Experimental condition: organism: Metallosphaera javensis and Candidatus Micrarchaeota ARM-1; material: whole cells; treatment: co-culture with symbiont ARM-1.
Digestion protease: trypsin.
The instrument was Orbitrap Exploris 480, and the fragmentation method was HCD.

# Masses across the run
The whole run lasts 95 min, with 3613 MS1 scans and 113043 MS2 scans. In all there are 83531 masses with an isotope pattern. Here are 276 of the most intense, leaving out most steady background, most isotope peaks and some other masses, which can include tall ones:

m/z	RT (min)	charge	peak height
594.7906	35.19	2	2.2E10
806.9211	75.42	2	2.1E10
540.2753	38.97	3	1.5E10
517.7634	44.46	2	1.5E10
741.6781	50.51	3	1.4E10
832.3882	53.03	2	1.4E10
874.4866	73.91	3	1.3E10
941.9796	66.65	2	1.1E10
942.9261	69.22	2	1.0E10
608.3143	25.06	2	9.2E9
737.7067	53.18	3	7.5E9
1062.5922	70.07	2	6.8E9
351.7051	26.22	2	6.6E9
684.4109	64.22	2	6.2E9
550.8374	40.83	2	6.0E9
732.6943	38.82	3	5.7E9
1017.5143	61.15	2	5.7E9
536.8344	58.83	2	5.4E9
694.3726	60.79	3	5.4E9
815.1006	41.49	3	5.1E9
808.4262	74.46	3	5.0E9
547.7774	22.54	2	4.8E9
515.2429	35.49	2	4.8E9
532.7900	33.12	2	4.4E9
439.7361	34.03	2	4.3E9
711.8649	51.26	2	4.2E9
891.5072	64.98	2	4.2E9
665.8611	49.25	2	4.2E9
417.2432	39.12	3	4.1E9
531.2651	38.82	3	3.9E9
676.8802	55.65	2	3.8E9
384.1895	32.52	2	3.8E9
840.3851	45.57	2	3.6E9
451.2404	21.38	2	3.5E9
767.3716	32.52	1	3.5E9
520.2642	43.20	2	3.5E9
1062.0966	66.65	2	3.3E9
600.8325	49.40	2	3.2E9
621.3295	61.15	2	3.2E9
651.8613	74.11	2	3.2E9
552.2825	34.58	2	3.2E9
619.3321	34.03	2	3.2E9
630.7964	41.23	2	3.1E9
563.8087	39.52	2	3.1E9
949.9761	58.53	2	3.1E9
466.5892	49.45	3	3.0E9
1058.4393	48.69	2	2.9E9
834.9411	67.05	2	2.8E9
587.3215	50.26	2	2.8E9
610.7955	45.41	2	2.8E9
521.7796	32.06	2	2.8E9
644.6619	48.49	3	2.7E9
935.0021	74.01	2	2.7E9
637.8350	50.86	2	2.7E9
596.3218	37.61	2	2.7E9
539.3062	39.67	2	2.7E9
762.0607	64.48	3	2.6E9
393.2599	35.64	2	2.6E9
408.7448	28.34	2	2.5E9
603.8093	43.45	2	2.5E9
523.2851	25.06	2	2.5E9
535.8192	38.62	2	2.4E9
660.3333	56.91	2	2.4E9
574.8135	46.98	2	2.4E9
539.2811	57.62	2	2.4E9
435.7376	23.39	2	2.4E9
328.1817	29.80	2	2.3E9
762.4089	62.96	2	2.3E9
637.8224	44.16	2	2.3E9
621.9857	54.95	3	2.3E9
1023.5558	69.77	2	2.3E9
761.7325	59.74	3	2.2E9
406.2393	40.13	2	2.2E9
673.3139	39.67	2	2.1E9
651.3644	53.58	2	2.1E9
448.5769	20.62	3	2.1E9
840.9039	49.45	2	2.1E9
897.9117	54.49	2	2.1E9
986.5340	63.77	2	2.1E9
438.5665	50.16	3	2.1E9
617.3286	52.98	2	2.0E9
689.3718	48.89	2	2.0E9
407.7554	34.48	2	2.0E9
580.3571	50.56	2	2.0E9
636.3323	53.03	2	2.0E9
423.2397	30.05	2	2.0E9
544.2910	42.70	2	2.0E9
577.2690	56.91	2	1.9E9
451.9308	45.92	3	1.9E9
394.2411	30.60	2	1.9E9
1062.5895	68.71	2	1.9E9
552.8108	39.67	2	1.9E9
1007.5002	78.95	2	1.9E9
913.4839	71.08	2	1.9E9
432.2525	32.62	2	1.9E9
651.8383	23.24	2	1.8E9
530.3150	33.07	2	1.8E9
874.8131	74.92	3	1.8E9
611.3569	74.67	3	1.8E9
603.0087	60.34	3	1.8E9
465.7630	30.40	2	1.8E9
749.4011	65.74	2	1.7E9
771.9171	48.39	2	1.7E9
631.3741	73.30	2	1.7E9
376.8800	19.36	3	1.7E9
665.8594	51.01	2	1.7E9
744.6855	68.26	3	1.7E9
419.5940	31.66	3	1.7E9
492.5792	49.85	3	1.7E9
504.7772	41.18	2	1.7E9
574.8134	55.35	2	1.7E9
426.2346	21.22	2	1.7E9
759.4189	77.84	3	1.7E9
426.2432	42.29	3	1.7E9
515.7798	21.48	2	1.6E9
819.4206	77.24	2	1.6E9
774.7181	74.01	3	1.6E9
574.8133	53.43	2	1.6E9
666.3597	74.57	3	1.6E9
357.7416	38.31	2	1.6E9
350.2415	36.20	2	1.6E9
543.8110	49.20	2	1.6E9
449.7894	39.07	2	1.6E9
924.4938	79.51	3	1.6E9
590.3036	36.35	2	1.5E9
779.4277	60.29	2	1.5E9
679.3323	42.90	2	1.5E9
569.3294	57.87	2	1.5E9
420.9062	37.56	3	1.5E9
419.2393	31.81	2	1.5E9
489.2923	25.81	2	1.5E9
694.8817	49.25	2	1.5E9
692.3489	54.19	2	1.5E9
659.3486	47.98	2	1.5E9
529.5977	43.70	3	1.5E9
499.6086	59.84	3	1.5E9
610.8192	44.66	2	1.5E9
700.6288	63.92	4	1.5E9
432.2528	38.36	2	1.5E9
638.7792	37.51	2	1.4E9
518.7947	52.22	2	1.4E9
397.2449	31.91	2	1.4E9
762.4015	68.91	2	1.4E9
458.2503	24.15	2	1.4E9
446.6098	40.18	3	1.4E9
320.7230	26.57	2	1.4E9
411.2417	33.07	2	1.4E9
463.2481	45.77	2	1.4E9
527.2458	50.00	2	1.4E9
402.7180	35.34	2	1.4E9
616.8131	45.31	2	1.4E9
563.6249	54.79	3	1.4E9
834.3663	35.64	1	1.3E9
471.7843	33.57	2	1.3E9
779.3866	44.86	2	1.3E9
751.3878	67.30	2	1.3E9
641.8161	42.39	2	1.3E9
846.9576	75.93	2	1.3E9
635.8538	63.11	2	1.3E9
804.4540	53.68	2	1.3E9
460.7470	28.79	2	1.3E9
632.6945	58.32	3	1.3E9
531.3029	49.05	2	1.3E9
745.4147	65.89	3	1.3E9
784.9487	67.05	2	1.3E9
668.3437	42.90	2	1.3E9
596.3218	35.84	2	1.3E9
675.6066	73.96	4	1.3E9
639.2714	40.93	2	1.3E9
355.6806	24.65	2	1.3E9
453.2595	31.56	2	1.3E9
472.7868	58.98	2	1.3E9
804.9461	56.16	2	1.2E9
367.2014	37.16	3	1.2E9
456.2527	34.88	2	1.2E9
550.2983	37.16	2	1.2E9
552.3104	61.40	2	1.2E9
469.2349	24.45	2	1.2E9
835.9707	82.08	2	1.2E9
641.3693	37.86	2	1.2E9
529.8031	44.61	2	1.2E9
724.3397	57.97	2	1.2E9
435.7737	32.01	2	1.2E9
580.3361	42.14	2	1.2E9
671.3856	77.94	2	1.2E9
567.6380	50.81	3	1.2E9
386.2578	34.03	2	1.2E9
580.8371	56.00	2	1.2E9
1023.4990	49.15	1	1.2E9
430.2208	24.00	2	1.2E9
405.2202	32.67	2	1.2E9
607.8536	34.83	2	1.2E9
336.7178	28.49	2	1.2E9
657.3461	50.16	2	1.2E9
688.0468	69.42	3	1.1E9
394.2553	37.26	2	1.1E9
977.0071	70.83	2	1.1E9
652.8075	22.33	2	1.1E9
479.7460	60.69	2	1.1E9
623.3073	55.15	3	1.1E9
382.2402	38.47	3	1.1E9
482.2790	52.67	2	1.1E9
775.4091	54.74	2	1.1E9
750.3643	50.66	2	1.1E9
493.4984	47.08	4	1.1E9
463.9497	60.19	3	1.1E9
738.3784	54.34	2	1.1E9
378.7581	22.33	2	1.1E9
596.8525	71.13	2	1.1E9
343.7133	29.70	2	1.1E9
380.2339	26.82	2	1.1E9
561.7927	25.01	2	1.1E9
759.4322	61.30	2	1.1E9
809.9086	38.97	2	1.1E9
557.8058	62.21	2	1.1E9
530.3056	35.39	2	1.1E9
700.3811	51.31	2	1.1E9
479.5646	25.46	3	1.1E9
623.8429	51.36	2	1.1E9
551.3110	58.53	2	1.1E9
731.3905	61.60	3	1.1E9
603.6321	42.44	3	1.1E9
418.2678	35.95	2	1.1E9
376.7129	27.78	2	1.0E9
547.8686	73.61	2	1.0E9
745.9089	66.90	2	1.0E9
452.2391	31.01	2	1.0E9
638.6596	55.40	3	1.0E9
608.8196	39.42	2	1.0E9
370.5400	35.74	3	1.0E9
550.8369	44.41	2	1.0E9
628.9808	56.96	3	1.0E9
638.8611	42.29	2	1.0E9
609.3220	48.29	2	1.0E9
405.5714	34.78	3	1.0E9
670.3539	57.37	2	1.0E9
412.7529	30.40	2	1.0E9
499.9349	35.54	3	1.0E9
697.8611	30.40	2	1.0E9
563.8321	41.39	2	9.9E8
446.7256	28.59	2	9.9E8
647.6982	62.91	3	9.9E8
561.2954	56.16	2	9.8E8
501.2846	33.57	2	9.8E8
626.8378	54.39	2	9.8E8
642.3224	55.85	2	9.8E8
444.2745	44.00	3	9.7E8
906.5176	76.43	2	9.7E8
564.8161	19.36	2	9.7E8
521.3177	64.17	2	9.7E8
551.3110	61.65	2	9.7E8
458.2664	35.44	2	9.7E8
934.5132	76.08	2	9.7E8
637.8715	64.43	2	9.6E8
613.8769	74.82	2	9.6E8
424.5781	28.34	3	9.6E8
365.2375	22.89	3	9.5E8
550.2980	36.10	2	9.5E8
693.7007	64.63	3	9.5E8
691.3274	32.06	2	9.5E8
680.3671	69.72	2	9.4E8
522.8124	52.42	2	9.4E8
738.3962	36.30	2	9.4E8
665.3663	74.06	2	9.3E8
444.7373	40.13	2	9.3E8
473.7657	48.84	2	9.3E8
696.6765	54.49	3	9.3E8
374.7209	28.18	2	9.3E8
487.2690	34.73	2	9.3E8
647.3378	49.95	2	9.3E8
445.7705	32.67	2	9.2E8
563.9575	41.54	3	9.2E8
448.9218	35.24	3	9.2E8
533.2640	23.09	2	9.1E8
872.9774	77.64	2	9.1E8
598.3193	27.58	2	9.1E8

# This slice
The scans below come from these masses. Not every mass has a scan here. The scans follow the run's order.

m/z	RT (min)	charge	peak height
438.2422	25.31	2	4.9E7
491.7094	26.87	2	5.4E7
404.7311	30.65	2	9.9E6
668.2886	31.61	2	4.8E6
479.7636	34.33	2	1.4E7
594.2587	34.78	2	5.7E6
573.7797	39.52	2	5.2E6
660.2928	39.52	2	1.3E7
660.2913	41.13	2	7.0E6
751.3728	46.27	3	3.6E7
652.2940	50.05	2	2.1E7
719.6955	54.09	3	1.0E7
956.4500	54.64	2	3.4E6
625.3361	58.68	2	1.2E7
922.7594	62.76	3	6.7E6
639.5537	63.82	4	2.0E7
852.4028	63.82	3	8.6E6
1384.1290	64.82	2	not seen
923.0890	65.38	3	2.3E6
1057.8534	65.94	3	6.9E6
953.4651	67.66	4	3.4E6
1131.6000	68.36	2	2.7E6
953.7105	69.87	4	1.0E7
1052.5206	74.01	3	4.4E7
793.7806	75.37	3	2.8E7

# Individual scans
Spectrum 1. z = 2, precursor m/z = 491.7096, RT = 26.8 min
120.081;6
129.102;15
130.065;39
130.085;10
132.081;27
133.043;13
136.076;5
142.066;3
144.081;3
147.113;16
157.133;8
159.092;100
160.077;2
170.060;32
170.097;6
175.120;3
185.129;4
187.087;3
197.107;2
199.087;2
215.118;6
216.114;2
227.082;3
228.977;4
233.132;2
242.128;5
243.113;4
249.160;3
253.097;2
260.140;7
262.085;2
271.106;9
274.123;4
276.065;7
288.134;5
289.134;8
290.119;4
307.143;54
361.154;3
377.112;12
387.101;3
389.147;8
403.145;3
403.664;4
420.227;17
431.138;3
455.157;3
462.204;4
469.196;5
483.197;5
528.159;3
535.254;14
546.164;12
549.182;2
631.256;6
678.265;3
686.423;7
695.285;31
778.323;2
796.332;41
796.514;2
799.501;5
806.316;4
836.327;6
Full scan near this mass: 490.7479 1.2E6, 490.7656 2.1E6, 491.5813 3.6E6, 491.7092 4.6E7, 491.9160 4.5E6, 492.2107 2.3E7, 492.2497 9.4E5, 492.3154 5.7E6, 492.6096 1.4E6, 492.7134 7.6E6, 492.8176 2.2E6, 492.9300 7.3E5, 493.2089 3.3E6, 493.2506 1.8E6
Identified fragments: 147.113 y1 +K, 307.143 y2 +C[Carbamidomethyl], 420.227 y3 +I, 535.254 y4 +D, 695.285 y5 +C[Carbamidomethyl], 796.332 y6 +T, 288.134 b2 +WT, 129.102 y1-H2O, 130.085 y1-NH3, 289.134 y2-H2O, 290.119 y2-NH3, 778.323 y6-H2O, 260.140 a2, 483.197 prec-NH3^2, 262.085 internal-TC[Carbamidomethyl], 274.123 internal-IC[Carbamidomethyl], 276.065 internal-C[Carbamidomethyl]D, 377.112 internal-TC[Carbamidomethyl]D, 389.147 internal-C[Carbamidomethyl]DI, 549.182 internal-C[Carbamidomethyl]DIC[Carbamidomethyl], 133.043 imm C(cam), 159.092 imm W
Call: WTC[Carbamidomethyl]DIC[Carbamidomethyl]K
P(correct): 0.99

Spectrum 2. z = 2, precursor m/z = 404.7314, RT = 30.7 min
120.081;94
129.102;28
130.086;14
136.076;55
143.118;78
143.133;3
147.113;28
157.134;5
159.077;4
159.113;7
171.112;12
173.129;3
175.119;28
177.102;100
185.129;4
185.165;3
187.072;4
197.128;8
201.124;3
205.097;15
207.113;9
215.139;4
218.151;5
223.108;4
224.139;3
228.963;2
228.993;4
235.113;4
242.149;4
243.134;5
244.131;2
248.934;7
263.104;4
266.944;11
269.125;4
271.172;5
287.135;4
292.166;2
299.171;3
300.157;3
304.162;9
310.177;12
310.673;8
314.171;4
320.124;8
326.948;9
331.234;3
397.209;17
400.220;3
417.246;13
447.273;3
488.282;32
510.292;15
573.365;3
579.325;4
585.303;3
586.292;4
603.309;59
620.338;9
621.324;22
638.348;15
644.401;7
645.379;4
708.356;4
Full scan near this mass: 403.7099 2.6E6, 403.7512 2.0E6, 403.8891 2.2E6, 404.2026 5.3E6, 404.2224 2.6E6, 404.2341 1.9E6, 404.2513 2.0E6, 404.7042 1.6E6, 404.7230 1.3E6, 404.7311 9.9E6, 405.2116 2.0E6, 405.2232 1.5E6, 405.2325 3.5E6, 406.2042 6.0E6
Identified fragments: 147.113 y1 +K, 310.177 y2 +Y, 397.209 y3 +S, 510.292 y4 +L, 638.348 y5 +Q, 171.112 b2 +GL, 299.171 b3 +Q, 129.102 y1-H2O, 130.086 y1-NH3, 292.166 y2-H2O, 620.338 y5-H2O, 621.324 y5-NH3, 310.673 y5-H2O^2, 143.118 a2, 271.172 a3, 136.076 imm Y
Call: GLQLSYK
P(correct): 0.85
Other contenders: another sequence or form (prob. 0.15)

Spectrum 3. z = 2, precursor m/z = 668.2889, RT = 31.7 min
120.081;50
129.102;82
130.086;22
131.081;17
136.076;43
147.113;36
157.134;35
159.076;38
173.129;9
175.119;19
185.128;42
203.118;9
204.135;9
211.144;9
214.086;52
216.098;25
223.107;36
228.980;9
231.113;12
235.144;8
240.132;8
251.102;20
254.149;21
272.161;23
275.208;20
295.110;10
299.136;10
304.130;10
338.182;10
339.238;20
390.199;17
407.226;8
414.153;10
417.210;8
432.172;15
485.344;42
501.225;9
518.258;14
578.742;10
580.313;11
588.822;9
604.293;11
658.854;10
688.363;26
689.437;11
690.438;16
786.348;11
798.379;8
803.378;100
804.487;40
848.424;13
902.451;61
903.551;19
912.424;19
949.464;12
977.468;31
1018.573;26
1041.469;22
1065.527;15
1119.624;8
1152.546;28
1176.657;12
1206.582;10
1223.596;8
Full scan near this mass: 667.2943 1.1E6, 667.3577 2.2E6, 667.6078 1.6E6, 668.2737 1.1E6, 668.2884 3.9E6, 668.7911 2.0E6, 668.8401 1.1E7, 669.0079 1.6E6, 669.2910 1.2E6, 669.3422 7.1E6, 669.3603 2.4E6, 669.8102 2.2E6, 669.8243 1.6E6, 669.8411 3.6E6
Identified fragments: 175.119 y1 +R, 338.182 y2 +Y, 580.313 y4 +EI, 798.379 y6 +AM[Oxidation], 912.424 y7 +N, 1041.469 y8 +E, 295.110 b2 +FM[Oxidation], 848.424 y7-CH4SO, 977.468 y8-CH4SO, 231.113 b2-CH4SO, 120.081 imm F, 136.076 imm Y
Call: FM[Oxidation]ENAM[Oxidation]EIYR
P(correct): 0.90

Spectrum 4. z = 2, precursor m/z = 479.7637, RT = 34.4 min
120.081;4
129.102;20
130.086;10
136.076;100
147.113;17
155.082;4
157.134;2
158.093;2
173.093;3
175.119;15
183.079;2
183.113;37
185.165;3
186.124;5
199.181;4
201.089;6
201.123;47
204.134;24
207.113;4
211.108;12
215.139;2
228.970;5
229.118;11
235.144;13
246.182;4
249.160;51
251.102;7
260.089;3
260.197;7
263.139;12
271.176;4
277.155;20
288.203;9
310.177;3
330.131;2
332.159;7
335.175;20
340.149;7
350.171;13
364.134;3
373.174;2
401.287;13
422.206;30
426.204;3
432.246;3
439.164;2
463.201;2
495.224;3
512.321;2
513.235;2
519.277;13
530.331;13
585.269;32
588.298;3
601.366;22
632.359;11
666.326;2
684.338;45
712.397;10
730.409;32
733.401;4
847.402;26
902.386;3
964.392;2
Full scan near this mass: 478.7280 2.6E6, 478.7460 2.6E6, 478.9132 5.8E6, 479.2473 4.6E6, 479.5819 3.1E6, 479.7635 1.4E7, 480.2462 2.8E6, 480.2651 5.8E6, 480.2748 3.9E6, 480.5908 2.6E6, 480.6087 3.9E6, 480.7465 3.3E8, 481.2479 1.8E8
Identified fragments: 175.119 y1 +R, 288.203 y2 +L, 401.287 y3 +I, 530.331 y4 +E, 601.366 y5 +A, 730.409 y6 +E, 229.118 b2 +EV, 158.093 y1-NH3, 271.176 y2-NH3, 512.321 y4-H2O, 712.397 y6-H2O, 211.108 b2-H2O, 340.149 b3-H2O, 201.123 a2, 330.131 internal-EAE
Call: EVEAEILR
P(correct): 0.98

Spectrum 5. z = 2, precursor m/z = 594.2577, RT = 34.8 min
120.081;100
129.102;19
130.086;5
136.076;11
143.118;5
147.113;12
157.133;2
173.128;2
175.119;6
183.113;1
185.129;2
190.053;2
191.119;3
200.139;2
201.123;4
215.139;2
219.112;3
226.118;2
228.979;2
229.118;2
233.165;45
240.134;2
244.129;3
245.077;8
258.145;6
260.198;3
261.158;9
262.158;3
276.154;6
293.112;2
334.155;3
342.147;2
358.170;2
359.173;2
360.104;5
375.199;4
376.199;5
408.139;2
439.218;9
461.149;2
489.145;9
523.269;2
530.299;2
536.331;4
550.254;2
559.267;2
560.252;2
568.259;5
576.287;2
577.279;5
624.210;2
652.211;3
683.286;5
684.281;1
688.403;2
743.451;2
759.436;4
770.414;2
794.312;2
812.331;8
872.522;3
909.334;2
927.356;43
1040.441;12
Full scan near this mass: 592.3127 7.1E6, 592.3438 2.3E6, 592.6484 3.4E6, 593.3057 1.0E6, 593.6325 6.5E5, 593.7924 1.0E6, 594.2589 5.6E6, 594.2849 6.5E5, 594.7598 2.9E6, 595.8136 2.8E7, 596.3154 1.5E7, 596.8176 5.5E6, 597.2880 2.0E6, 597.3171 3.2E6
Identified fragments: 147.113 y1 +K, 276.154 y2 +E, 439.218 y3 +Y, 568.259 y4 +E, 683.286 y5 +D, 342.147 y5^2, 812.331 y6 +E, 927.356 y7 +D, 1040.441 y8 +L, 261.158 b2 +FL, 129.102 y1-H2O, 130.086 y1-NH3, 258.145 y2-H2O, 550.254 y4-H2O, 794.312 y6-H2O, 233.165 a2, 201.123 internal-LD-CO, 229.118 internal-LD, 245.077 internal-DE, 293.112 internal-EY, 360.104 internal-DED, 408.139 internal-DEY, 489.145 internal-DEDE, 120.081 imm F, 136.076 imm Y
Call: FLDEDEYEK
P(correct): 0.99

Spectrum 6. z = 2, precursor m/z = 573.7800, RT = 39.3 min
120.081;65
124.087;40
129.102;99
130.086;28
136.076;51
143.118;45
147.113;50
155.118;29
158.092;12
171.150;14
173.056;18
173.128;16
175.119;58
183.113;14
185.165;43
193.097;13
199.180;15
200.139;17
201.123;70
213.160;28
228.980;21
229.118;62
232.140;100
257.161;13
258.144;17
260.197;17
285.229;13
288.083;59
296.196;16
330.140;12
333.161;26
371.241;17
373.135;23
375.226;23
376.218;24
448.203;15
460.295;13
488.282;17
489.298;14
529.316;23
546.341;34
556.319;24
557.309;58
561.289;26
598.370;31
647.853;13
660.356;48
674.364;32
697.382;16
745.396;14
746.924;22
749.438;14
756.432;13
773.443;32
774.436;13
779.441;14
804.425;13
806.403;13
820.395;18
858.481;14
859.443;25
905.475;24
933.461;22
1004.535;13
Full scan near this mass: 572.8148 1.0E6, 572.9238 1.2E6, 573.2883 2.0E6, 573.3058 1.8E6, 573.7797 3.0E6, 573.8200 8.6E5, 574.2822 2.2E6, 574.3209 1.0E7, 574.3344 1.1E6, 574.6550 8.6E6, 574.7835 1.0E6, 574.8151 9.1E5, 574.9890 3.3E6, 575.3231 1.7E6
Identified fragments: 175.119 y1 +R, 488.282 y4 +DVV, 674.364 y5 +W, 745.396 y6 +A, 859.443 y7 +N, 158.092 y1-NH3, 257.161 y2-NH3
Call: GTENAWDVVR
P(correct): 0.90

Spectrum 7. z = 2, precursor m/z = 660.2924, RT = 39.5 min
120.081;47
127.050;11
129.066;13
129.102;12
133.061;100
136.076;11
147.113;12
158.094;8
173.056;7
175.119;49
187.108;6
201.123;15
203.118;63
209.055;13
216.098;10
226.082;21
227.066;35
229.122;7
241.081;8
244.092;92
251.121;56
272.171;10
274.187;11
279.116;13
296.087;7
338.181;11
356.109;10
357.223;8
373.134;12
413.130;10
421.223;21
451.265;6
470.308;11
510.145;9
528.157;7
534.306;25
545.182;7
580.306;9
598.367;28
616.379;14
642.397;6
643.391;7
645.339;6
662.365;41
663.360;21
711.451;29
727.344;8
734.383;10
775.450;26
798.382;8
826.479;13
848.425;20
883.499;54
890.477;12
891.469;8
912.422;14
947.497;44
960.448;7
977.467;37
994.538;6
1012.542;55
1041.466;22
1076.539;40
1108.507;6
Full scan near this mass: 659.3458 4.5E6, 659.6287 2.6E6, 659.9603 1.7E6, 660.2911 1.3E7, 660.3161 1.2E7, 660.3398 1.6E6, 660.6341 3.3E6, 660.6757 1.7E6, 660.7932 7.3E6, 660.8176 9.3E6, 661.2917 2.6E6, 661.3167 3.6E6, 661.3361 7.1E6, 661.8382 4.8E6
Against scan 3, the neutral mass is about 15.99 Da lighter. The peaks in common include scan 3's y1, y2, y4, y6, y7 and y8. Shifted by that mass: scan 3's b2 to 279.116.
Identified fragments: 175.119 y1 +R, 338.181 y2 +Y, 451.265 y3 +I, 580.306 y4 +E, 727.344 y5 +M[Oxidation], 798.382 y6 +A, 912.422 y7 +N, 1041.466 y8 +E, 279.116 b2 +FM, 158.094 y1-NH3, 734.383 y6-CH4SO, 848.425 y7-CH4SO, 977.467 y8-CH4SO, 1108.507 y9-CH4SO, 251.121 a2, 120.081 imm F, 136.076 imm Y
Call: FMENAM[Oxidation]EIYR
P(correct): 0.99

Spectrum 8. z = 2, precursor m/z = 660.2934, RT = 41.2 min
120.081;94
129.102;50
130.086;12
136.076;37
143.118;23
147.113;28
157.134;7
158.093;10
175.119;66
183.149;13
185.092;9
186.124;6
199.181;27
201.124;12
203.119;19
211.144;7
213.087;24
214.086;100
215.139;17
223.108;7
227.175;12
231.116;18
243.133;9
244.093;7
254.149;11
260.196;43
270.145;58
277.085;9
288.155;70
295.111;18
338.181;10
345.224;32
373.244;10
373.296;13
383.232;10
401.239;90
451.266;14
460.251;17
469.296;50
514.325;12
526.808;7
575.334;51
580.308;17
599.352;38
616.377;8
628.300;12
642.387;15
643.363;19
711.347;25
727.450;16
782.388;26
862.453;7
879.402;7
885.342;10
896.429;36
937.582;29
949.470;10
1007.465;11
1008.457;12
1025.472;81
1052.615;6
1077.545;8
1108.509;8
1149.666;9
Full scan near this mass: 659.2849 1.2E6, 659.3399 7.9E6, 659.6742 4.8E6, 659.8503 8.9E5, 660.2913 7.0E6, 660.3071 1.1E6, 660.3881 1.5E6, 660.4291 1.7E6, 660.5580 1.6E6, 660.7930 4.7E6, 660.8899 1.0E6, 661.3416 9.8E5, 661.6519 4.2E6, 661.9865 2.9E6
Same precursor as scan 7, but 2 min later. A modification may sit on another residue here, which would move the fragments between the two sites. Recurring here: scan 7's y1, y2, y3 and y4.
Identified fragments: 175.119 y1 +R, 338.181 y2 +Y, 451.266 y3 +I, 580.308 y4 +E, 711.347 y5 +M, 782.388 y6 +A, 896.429 y7 +N, 1025.472 y8 +E, 295.111 b2 +FM[Oxidation], 158.093 y1-NH3, 879.402 y7-NH3, 1007.465 y8-H2O, 1108.509 y9-CH4SO, 120.081 imm F, 136.076 imm Y
Call: FM[Oxidation]ENAMEIYR
P(correct): 0.99

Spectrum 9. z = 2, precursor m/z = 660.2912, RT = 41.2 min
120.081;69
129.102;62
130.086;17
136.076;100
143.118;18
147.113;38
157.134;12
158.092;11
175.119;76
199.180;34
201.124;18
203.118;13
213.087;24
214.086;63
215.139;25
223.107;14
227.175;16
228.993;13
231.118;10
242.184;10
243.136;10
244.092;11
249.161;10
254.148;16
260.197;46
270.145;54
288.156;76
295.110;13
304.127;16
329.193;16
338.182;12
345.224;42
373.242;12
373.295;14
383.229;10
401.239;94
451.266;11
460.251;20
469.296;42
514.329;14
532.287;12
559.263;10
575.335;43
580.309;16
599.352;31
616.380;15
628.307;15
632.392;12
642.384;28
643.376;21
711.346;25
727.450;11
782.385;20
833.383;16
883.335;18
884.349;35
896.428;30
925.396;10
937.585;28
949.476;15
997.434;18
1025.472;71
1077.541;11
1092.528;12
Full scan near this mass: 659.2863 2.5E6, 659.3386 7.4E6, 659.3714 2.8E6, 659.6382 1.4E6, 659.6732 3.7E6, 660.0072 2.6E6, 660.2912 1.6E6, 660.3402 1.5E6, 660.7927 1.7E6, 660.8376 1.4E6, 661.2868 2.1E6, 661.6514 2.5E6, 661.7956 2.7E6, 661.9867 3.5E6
Same precursor as scan 7, but 2 min later. A modification may sit on another residue here, which would move the fragments between the two sites. The peaks in common include that scan's y1, y2, y3 and y4.
Identified fragments: 175.119 y1 +R, 338.182 y2 +Y, 451.266 y3 +I, 580.309 y4 +E, 711.346 y5 +M, 782.385 y6 +A, 896.428 y7 +N, 1025.472 y8 +E, 295.110 b2 +FM[Oxidation], 158.092 y1-NH3, 120.081 imm F, 136.076 imm Y
Call: FM[Oxidation]ENAMEIYR
P(correct): 0.99

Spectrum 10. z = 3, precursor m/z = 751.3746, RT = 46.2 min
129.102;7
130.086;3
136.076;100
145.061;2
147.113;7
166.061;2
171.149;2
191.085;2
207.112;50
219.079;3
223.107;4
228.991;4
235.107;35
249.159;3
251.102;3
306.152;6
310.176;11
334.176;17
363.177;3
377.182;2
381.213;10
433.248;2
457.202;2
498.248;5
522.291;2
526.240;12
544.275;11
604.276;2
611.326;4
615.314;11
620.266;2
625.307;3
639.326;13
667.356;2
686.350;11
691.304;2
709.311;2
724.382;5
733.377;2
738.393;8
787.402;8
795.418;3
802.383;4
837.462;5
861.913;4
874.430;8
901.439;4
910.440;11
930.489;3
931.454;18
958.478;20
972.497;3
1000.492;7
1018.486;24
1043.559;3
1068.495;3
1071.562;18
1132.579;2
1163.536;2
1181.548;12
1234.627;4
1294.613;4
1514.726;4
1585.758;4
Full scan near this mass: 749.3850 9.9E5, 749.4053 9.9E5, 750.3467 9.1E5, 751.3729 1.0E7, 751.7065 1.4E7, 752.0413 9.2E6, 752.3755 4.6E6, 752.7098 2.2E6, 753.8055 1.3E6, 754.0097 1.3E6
Identified fragments: none made
Call: not identified

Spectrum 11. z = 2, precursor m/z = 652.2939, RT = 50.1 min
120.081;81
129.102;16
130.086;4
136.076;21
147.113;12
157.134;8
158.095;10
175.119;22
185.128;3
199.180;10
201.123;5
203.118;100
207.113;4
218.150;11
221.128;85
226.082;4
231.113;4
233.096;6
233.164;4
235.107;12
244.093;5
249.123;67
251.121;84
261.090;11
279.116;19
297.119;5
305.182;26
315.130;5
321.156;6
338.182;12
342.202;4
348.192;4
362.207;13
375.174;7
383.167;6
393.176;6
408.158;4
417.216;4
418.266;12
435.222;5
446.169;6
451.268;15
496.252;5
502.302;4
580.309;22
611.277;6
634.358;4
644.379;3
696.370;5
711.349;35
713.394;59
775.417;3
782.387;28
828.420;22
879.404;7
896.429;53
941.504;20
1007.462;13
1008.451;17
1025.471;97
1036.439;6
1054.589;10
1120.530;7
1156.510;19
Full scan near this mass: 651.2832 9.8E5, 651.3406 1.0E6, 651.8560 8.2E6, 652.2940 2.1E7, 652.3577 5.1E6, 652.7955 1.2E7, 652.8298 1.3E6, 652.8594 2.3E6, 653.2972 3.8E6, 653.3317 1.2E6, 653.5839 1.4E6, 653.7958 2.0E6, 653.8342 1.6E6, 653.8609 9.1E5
Compared with scan 9, the neutral mass is about 15.99 Da lighter. Recurring here: scan 9's y1, y2, y3, y4, y5, y6, y7 and y8. Moved by the same mass: that scan's b2 to 279.116.
Identified fragments: 175.119 y1 +R, 338.182 y2 +Y, 451.268 y3 +I, 580.309 y4 +E, 711.349 y5 +M, 782.387 y6 +A, 896.429 y7 +N, 1025.471 y8 +E, 1156.510 y9 +M, 279.116 b2 +FM, 408.158 b3 +E, 321.156 y2-NH3, 879.404 y7-NH3, 1007.462 y8-H2O, 1008.451 y8-NH3, 251.121 a2, 226.082 internal-EN-H2O, 233.096 internal-ME-CO, 244.093 internal-EN, 261.090 internal-ME, 297.119 internal-ENA-H2O, 315.130 internal-ENA, 446.169 internal-MENA, 120.081 imm F, 136.076 imm Y
Call: FMENAMEIYR
P(correct): 0.99

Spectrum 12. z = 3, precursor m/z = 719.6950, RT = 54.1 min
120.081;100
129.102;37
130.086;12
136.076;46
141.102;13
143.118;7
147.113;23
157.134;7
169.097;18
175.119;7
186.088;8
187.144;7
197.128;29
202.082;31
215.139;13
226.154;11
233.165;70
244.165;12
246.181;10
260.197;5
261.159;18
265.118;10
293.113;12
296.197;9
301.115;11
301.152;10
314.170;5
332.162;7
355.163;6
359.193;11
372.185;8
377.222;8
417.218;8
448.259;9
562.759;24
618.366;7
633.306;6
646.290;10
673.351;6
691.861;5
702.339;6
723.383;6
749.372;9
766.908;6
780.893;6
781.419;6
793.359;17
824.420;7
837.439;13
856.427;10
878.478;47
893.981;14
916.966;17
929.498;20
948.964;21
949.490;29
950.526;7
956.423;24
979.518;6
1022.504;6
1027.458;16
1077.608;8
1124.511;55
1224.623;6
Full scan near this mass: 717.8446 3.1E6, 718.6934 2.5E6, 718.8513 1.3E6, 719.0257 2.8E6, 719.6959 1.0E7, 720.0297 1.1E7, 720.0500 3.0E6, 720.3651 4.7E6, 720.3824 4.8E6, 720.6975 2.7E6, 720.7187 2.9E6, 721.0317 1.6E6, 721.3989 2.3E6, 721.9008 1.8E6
Identified fragments: 147.113 y1 +K, 246.181 y2 +V, 377.222 y3 +M, 448.259 y4 +A, 618.366 y6 +GL, 781.419 y7 +Y, 878.478 y8 +P, 1077.608 y10 +KA, 691.861 y13^2 +GTM[Oxidation], 749.372 y14^2 +D, 856.427 y16^2 +DV, 948.964 y18^2 +GQ, 1022.504 y19^2 +F, 261.159 b2 +LF, 129.102 y1-H2O, 130.086 y1-NH3, 824.420 y16-CH4SO^2, 916.966 y18-CH4SO^2, 233.165 a2, 141.102 internal-AP-CO, 169.097 internal-AP, 186.088 internal-GQ, 301.115 internal-GQD, 332.162 internal-APY, 633.306 internal-PYGLAM, 120.081 imm F, 136.076 imm Y
Call: LFGQDVDGTM[Oxidation]KAPYGLAMVK
P(correct): 0.99

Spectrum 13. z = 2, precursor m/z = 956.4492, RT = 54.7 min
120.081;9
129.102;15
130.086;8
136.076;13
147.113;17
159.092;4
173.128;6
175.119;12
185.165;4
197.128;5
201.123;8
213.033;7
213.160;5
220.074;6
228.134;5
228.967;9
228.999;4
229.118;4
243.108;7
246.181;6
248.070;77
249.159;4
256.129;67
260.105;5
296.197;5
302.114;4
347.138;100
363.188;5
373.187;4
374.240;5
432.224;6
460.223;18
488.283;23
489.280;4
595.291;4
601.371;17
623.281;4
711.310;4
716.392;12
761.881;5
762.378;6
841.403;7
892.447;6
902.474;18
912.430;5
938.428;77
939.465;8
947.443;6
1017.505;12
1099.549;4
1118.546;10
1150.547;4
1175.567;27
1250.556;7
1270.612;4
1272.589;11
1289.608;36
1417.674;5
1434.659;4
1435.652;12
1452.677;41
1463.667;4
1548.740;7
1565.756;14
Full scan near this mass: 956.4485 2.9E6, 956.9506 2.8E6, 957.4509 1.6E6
Identified fragments: none made
Call: no reliable match

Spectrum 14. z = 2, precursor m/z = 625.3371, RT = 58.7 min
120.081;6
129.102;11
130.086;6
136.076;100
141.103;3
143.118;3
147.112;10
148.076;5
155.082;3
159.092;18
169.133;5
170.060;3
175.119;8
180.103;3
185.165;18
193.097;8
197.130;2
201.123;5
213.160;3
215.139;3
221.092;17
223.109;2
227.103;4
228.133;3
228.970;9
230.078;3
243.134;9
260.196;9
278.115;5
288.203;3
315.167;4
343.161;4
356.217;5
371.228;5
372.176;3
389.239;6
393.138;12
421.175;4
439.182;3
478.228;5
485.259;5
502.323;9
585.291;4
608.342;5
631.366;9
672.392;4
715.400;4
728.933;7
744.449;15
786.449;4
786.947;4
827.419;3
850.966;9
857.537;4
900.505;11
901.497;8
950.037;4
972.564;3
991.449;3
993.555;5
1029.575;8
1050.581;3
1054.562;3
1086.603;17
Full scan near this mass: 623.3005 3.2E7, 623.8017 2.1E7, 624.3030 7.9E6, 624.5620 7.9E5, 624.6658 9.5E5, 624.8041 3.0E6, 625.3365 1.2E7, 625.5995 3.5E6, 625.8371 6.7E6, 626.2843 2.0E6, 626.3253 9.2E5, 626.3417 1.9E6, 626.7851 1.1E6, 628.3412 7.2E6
Identified fragments: 147.112 y1 +K, 260.196 y2 +L, 389.239 y3 +E, 502.323 y4 +I, 631.366 y5 +E, 744.449 y6 +I, 857.537 y7 +I, 972.564 y8 +D, 1029.575 y9 +G, 1086.603 y10 +G, 221.092 b2 +YG, 278.115 b3 +G, 393.138 b4 +D, 129.102 y1-H2O, 130.086 y1-NH3, 371.228 y3-H2O, 193.097 a2, 215.139 internal-IE-CO, 230.078 internal-GGD, 243.134 internal-IE, 343.161 internal-GGDI, 356.217 internal-IIE, 372.176 internal-EIE, 485.259 internal-IEIE, 136.076 imm Y
Call: YGGDIIEIELK
P(correct): 0.99

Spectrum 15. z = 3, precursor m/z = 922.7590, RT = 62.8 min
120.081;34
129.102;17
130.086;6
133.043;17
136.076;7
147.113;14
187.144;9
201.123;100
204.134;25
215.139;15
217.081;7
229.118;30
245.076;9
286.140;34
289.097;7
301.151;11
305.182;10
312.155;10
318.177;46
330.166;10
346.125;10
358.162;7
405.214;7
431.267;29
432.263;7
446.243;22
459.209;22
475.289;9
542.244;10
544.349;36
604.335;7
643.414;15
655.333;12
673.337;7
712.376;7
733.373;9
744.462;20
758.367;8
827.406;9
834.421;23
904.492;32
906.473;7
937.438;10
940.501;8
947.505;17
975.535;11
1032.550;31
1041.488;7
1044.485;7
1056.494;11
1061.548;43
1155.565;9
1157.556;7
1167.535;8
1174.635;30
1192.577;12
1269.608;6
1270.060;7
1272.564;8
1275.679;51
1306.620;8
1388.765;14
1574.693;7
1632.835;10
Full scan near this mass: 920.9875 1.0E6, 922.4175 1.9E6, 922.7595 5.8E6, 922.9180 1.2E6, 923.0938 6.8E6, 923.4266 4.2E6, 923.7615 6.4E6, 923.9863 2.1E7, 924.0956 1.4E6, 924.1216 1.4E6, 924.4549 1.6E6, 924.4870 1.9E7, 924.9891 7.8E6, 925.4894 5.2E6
Identified fragments: 147.113 y1 +K, 204.134 y2 +G, 318.177 y3 +N, 544.349 y5 +LL, 643.414 y6 +V, 744.462 y7 +T, 904.492 y8 +C[Carbamidomethyl], 975.535 y9 +A, 1032.550 y10 +G, 1192.577 y11 +C[Carbamidomethyl], 1306.620 y12 +N, 1167.535 y22^2, 229.118 b2 +DL, 286.140 b3 +G, 827.406 b8, 1272.564 b12, 1574.693 b15 +TSN, 129.102 y1-H2O, 130.086 y1-NH3, 301.151 y3-NH3, 201.123 a2, 217.081 internal-DT, 289.097 internal-C[Carbamidomethyl]GA, 405.214 internal-FTGV, 120.081 imm F, 133.043 imm C(cam)
Call: DLGFTGVHIGC[Carbamidomethyl]DTSNC[Carbamidomethyl]GAC[Carbamidomethyl]TVLLNGK
P(correct): 0.99

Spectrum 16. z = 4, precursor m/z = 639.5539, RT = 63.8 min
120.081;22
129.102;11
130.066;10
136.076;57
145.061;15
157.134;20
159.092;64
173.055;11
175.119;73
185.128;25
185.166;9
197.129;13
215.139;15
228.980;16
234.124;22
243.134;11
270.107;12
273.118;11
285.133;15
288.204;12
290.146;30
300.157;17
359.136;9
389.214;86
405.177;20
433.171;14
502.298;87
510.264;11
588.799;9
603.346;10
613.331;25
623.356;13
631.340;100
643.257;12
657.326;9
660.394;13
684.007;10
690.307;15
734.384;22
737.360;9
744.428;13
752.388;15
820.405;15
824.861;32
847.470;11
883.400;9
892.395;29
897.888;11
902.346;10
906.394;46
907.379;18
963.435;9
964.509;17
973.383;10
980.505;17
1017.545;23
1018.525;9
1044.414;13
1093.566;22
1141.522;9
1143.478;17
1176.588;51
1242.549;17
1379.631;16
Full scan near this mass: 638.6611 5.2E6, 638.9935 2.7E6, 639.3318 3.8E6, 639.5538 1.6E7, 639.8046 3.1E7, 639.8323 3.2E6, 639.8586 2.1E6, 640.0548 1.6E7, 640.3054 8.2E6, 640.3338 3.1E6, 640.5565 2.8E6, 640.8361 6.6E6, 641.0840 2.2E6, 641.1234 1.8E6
Identified fragments: 175.119 y1 +R, 290.146 y2 +D, 389.214 y3 +V, 502.298 y4 +I, 631.340 y5 +E, 744.428 y6 +I, 964.509 y8 +GY, 1176.588 y10 +PD, 588.799 y10^2, 657.326 y11^2 +H, 684.007 y19^3, 173.055 b2 +DG, 359.136 b3 +W, 643.257 b5 +FH, 902.346 b8 +SGD, 973.383 b9 +A, 1044.414 b10 +A, 1143.478 b11 +V, 1242.549 b12 +V, 1379.631 b13 +H, 690.307 b13^2, 824.861 b16^2 +PDG, 906.394 b17^2 +Y, 273.118 y2-NH3, 613.331 y5-H2O, 145.061 a2, 215.139 internal-IE-CO, 243.134 internal-IE, 270.107 internal-PDG, 285.133 internal-FH, 433.171 internal-PDGY, 120.081 imm F, 136.076 imm Y, 159.092 imm W
Call: DGWFHSGDAAVVHPDGYIEIVDR
P(correct): 0.99

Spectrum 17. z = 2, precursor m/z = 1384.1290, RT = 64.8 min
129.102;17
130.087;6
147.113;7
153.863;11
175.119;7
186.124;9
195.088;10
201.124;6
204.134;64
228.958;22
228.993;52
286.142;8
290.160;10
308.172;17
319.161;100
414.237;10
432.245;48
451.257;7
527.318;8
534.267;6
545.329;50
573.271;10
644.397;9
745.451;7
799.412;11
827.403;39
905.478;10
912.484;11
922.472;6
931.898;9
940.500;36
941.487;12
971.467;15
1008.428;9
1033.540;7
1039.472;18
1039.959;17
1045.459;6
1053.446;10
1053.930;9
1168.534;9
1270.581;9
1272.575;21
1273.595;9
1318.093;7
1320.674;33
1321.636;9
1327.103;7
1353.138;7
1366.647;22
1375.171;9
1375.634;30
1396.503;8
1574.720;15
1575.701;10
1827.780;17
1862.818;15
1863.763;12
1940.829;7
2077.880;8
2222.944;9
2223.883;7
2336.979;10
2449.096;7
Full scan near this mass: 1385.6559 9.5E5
Against scan 15, the neutral mass is about 0.99 Da heavier. Shared peaks include that scan's b3, b8, b12, b15, y1 and y2. Moved by the same mass: that scan's y3 to 319.161, y5 to 545.329, y6 to 644.397, y7 to 745.451, y8 to 905.478.
Identified fragments: 147.113 y1 +K, 204.134 y2 +G, 319.161 y3 +N[Deamidated], 432.245 y4 +L, 545.329 y5 +L, 644.397 y6 +V, 745.451 y7 +T, 905.478 y8 +C[Carbamidomethyl], 1033.540 y10 +GA, 1827.780 y17, 1940.829 y18 +I, 2077.880 y19 +H, 1039.472 y19^2, 286.142 b3 +DLG, 827.403 b8, 940.500 b9 +I, 1272.575 b12 +GC[Carbamidomethyl]D, 1574.720 b15 +TSN, 931.898 b18^2 +C[Carbamidomethyl]GA, 2222.944 b21 +C[Carbamidomethyl]TV, 2449.096 b23 +LL, 129.102 y1-H2O, 130.087 y1-NH3, 186.124 y2-H2O, 414.237 y4-H2O, 1318.093 y25-NH3^2, 573.271 b6-H2O, 922.472 b9-H2O, 1053.446 b20-H2O^2, 1053.930 b20-NH3^2, 201.124 a2, 799.412 a8, 1375.634 prec-NH3^2, 308.172 internal-HIG
Call: DLGFTGVHIGC[Carbamidomethyl]DTSNC[Carbamidomethyl]GAC[Carbamidomethyl]TVLLN[Deamidated]GK
P(correct): 0.99

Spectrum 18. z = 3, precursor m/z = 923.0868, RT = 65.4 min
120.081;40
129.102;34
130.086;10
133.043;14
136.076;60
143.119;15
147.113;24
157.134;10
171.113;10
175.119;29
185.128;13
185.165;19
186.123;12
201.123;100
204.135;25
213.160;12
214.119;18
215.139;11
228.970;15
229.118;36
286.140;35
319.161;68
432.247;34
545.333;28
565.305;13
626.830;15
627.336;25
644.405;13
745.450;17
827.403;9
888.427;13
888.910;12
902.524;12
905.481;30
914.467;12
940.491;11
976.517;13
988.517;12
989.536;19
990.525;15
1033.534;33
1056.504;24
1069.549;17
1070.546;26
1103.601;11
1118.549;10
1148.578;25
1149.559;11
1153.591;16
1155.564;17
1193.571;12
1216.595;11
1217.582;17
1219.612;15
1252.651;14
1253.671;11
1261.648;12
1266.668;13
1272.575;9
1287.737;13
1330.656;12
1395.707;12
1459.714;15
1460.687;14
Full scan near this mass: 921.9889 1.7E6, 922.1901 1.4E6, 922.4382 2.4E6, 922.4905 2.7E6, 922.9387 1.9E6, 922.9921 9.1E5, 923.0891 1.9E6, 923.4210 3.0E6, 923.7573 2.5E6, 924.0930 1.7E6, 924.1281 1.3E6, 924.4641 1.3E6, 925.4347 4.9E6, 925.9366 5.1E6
The same neutral mass as scan 17, in a different charge state. Shared peaks include scan 17's y2, y3, y4, y5, y6, y7, y8 and y10.
Identified fragments: 147.113 y1 +K, 204.135 y2 +G, 319.161 y3 +N[Deamidated], 432.247 y4 +L, 545.333 y5 +L, 644.405 y6 +V, 745.450 y7 +T, 905.481 y8 +C[Carbamidomethyl], 976.517 y9 +A, 1033.534 y10 +G, 1193.571 y11 +C[Carbamidomethyl], 229.118 b2 +DL, 286.140 b3 +G, 827.403 b8, 940.491 b9 +I, 1272.575 b12 +GC[Carbamidomethyl]D, 129.102 y1-H2O, 130.086 y1-NH3, 186.123 y2-H2O, 201.123 a2, 143.119 internal-LG-CO, 171.113 internal-LG, 185.165 internal-VL-CO, 213.160 internal-VL, 120.081 imm F, 133.043 imm C(cam)
Call: DLGFTGVHIGC[Carbamidomethyl]DTSNC[Carbamidomethyl]GAC[Carbamidomethyl]TVLLN[Deamidated]GK
P(correct): 0.99

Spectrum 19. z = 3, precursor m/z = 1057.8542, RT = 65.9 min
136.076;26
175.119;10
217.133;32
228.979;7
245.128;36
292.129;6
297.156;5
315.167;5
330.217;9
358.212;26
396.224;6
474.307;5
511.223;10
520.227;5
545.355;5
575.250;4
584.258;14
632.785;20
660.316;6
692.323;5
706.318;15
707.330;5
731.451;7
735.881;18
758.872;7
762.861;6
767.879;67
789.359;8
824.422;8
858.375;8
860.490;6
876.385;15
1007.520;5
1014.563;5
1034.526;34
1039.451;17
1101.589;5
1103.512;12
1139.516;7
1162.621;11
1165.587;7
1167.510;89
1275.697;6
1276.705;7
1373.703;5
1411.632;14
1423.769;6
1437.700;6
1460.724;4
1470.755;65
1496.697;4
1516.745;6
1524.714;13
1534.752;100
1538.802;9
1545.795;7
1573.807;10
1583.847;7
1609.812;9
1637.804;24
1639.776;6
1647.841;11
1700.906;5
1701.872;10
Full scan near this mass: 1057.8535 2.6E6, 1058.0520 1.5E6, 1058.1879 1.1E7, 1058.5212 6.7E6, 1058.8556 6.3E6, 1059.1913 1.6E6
Identified fragments: 175.119 y1 +R, 474.307 y4 +SVL, 860.490 y8, 1007.520 y9 +M[Oxidation], 1165.587 y11 +SA, 1437.700 y15, 1534.752 y16 +P, 767.879 y16^2, 1647.841 y17 +I, 824.422 y17^2, 1014.563 y10-CH4SO, 1101.589 y11-CH4SO, 1373.703 y15-CH4SO, 1470.755 y16-CH4SO, 1516.745 y16-H2O, 735.881 y16-CH4SO^2, 758.872 y16-H2O^2, 1583.847 y17-CH4SO, 575.250 b10-NH3^2, 358.212 internal-PFI, 136.076 imm Y
Call: RLMGADETYQ[Deamidated]PFIIPGGGTSAM[Oxidation]ESVASVLR picked at isotope +1
P(correct): 0.80
Other contenders: RLMGADETYQPFIIPGGGTSAM[Oxidation]ESVASVLR picked at isotope +2 (prob. 0.10)

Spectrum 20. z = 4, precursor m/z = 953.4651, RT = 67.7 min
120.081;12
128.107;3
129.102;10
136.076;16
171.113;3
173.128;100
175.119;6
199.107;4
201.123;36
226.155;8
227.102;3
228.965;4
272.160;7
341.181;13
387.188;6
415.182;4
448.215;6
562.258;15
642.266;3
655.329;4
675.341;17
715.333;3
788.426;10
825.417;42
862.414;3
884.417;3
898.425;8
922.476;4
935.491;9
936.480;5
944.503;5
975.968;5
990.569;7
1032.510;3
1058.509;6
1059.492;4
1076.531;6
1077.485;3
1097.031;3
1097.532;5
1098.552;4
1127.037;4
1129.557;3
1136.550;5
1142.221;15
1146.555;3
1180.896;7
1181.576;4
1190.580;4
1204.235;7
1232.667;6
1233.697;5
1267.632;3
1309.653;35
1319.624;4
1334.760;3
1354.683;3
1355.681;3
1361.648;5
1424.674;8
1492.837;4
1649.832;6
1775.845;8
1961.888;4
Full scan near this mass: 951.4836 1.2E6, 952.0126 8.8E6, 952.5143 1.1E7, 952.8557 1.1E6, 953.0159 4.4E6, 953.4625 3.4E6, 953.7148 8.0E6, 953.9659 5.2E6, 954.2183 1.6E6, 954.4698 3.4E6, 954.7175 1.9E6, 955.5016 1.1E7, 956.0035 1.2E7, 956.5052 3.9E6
Identified fragments: 175.119 y1 +R, 448.215 y4 +GSE, 562.258 y5 +N, 675.341 y6 +I, 788.426 y7 +I, 935.491 y8 +F, 1098.552 y9 +Y, 1309.653 y12 +PGG, 655.329 y12^2, 1424.674 y13 +D, 1649.832 y15 +PK, 825.417 y15^2, 975.968 y18^2 +GED, 1032.510 y19^2 +I, 1097.031 y20^2 +E, 1146.555 y21^2 +V, 1142.221 y31^3, 1204.235 y33^3 +AD, 201.123 b2 +SI, 272.160 b3 +A, 387.188 b4 +D, 1319.624 b25-H2O^2, 173.128 a2, 171.113 internal-IG, 199.107 internal-PT, 226.155 internal-PK, 341.181 internal-DPK, 415.182 internal-PTSE, 120.081 imm F, 136.076 imm Y, 1097.532 y20^2 iso1
Call: SIADPTSEFSQDKLVEIGEDPKDPGGYFIINGSER
P(correct): 0.99

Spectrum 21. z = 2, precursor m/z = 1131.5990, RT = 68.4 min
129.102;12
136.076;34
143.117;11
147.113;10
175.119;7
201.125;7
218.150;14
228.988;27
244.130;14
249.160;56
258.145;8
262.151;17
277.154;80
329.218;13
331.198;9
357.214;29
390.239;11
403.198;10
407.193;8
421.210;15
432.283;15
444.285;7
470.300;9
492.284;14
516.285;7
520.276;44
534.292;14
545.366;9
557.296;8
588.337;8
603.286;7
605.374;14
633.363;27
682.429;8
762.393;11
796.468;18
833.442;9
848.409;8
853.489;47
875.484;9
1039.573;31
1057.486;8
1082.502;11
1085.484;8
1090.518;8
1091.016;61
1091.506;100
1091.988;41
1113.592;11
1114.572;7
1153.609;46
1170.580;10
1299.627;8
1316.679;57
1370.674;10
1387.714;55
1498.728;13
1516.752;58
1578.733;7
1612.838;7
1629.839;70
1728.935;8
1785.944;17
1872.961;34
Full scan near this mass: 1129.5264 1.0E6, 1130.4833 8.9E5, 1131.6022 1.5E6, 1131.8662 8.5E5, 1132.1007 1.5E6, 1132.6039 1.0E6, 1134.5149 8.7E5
Identified fragments: 147.113 y1 +K, 218.150 y2 +A, 432.283 y4 +TL, 545.366 y5 +L, 682.429 y6 +H, 796.468 y8 +GG, 853.489 y9 +G, 1039.573 y10 +W, 1153.609 y11 +N, 1316.679 y12 +Y, 1387.714 y13 +A, 1516.752 y14 +E, 1629.839 y15 +L, 1785.944 y17 +GV, 1872.961 y18 +S, 277.154 b2 +IY, 390.239 b3 +I, 534.292 b5 +SG, 633.363 b6 +V, 875.484 b8 +LE, 129.102 y1-H2O, 201.125 y2-NH3, 1370.674 y13-NH3, 516.285 b5-H2O, 249.160 a2, 244.130 internal-SGV, 258.145 internal-ISG, 357.214 internal-ISGV, 421.210 internal-YISG, 136.076 imm Y
Call: IYISGVLEAYNWGGGHLTLAK
P(correct): 0.99

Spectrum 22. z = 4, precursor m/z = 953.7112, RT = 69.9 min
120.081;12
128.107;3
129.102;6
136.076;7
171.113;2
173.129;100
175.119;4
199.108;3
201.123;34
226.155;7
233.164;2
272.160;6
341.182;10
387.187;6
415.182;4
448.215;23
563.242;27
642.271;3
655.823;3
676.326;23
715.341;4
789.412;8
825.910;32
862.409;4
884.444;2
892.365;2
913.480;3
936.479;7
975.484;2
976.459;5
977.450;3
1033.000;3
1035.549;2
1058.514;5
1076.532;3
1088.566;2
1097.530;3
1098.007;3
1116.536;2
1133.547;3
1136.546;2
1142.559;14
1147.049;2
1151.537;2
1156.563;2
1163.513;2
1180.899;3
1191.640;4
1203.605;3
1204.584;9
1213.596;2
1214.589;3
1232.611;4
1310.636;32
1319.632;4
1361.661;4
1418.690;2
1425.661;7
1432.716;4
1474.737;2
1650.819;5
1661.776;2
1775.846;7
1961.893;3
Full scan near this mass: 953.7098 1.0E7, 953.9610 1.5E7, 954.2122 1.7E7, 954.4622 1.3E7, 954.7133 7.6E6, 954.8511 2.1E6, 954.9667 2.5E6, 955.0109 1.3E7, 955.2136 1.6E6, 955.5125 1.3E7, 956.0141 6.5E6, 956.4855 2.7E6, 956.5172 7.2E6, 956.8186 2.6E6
Against scan 20, the neutral mass is about 0.98 Da heavier. The peaks in common include scan 20's b2, b3, b4, y1 and y4. Moved by the same mass: that scan's y5 to 563.242, y6 to 676.326, y7 to 789.412, y8 to 936.479, y12 to 1310.636.
Identified fragments: 175.119 y1 +R, 448.215 y4 +GSE, 563.242 y5 +N[Deamidated], 676.326 y6 +I, 789.412 y7 +I, 936.479 y8 +F, 1156.563 y10 +GY, 1213.596 y11 +G, 1310.636 y12 +P, 655.823 y12^2, 1425.661 y13 +D, 1650.819 y15 +PK, 825.910 y15^2, 976.459 y18^2 +GED, 1033.000 y19^2 +I, 1097.530 y20^2 +E, 1147.049 y21^2 +V, 1203.605 y22^2 +L, 1432.716 y26^2, 1076.532 y29^3 +SEF, 1142.559 y31^3 +PT, 1180.899 y32^3 +D, 1204.584 y33^3 +A, 201.123 b2 +SI, 272.160 b3 +A, 387.187 b4 +D, 1163.513 b11, 1319.632 b25-H2O^2, 173.129 a2, 171.113 internal-IG, 199.108 internal-PT, 226.155 internal-PK, 341.182 internal-DPK, 415.182 internal-PTSE, 120.081 imm F, 136.076 imm Y, 1214.589 y11 iso1
Call: SIADPTSEFSQDKLVEIGEDPKDPGGYFIIN[Deamidated]GSER
P(correct): 0.99

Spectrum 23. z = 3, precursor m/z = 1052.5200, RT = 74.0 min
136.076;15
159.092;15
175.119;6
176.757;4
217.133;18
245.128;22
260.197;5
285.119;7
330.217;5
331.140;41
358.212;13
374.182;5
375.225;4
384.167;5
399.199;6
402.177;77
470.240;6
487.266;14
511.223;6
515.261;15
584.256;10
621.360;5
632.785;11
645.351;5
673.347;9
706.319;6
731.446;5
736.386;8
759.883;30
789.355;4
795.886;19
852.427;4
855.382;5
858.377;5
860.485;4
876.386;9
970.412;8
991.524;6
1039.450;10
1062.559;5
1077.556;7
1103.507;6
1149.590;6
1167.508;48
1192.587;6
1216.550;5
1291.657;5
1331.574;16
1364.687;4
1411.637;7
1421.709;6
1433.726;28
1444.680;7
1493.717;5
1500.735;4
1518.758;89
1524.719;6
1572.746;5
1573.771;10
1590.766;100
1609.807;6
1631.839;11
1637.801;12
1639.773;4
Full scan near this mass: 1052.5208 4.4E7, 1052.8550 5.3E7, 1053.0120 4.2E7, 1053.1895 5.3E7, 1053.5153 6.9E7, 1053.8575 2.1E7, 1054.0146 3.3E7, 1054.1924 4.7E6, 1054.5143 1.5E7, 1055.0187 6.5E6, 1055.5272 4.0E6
Identified fragments: 175.119 y1 +R, 731.446 y7, 860.485 y8 +E, 991.524 y9 +M, 1062.559 y10 +A, 1149.590 y11 +S, 1364.687 y14 +GGT, 1421.709 y15 +G, 1518.758 y16 +P, 759.883 y16^2, 1631.839 y17 +I, 487.266 y9-H2O^2, 1500.735 y16-H2O, 358.212 internal-PFI, 136.076 imm Y
Call: RLMGADETYQ[Deamidated]PFIIPGGGTSAMESVASVLR picked at isotope +1
P(correct): 0.70
Other contenders: RLMGADETYQPFIIPGGGTSAMESVASVLR picked at isotope +2 (prob. 0.20)

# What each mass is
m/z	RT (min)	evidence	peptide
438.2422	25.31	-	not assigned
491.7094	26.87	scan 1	WTC[Carbamidomethyl]DIC[Carbamidomethyl]K
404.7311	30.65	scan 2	GLQLSYK
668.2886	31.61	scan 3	FM[Oxidation]ENAM[Oxidation]EIYR
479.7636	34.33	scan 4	EVEAEILR
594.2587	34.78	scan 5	FLDEDEYEK
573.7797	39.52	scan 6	GTENAWDVVR
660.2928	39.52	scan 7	FMENAM[Oxidation]EIYR
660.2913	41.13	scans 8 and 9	FM[Oxidation]ENAMEIYR
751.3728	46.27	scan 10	not assigned
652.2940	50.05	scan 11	FMENAMEIYR
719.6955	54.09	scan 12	LFGQDVDGTM[Oxidation]KAPYGLAMVK
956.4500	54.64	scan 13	not assigned
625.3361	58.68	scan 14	YGGDIIEIELK
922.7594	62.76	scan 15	DLGFTGVHIGC[Carbamidomethyl]DTSNC[Carbamidomethyl]GAC[Carbamidomethyl]TVLLNGK
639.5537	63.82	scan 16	DGWFHSGDAAVVHPDGYIEIVDR
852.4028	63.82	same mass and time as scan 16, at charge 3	DGWFHSGDAAVVHPDGYIEIVDR
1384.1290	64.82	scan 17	DLGFTGVHIGC[Carbamidomethyl]DTSNC[Carbamidomethyl]GAC[Carbamidomethyl]TVLLN[Deamidated]GK
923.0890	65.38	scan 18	DLGFTGVHIGC[Carbamidomethyl]DTSNC[Carbamidomethyl]GAC[Carbamidomethyl]TVLLN[Deamidated]GK
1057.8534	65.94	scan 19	RLMGADETYQ[Deamidated]PFIIPGGGTSAM[Oxidation]ESVASVLR picked at isotope +1 (uncertain)
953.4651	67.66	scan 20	SIADPTSEFSQDKLVEIGEDPKDPGGYFIINGSER
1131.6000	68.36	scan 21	IYISGVLEAYNWGGGHLTLAK
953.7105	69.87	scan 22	SIADPTSEFSQDKLVEIGEDPKDPGGYFIIN[Deamidated]GSER
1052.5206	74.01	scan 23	RLMGADETYQ[Deamidated]PFIIPGGGTSAMESVASVLR picked at isotope +1 (uncertain)
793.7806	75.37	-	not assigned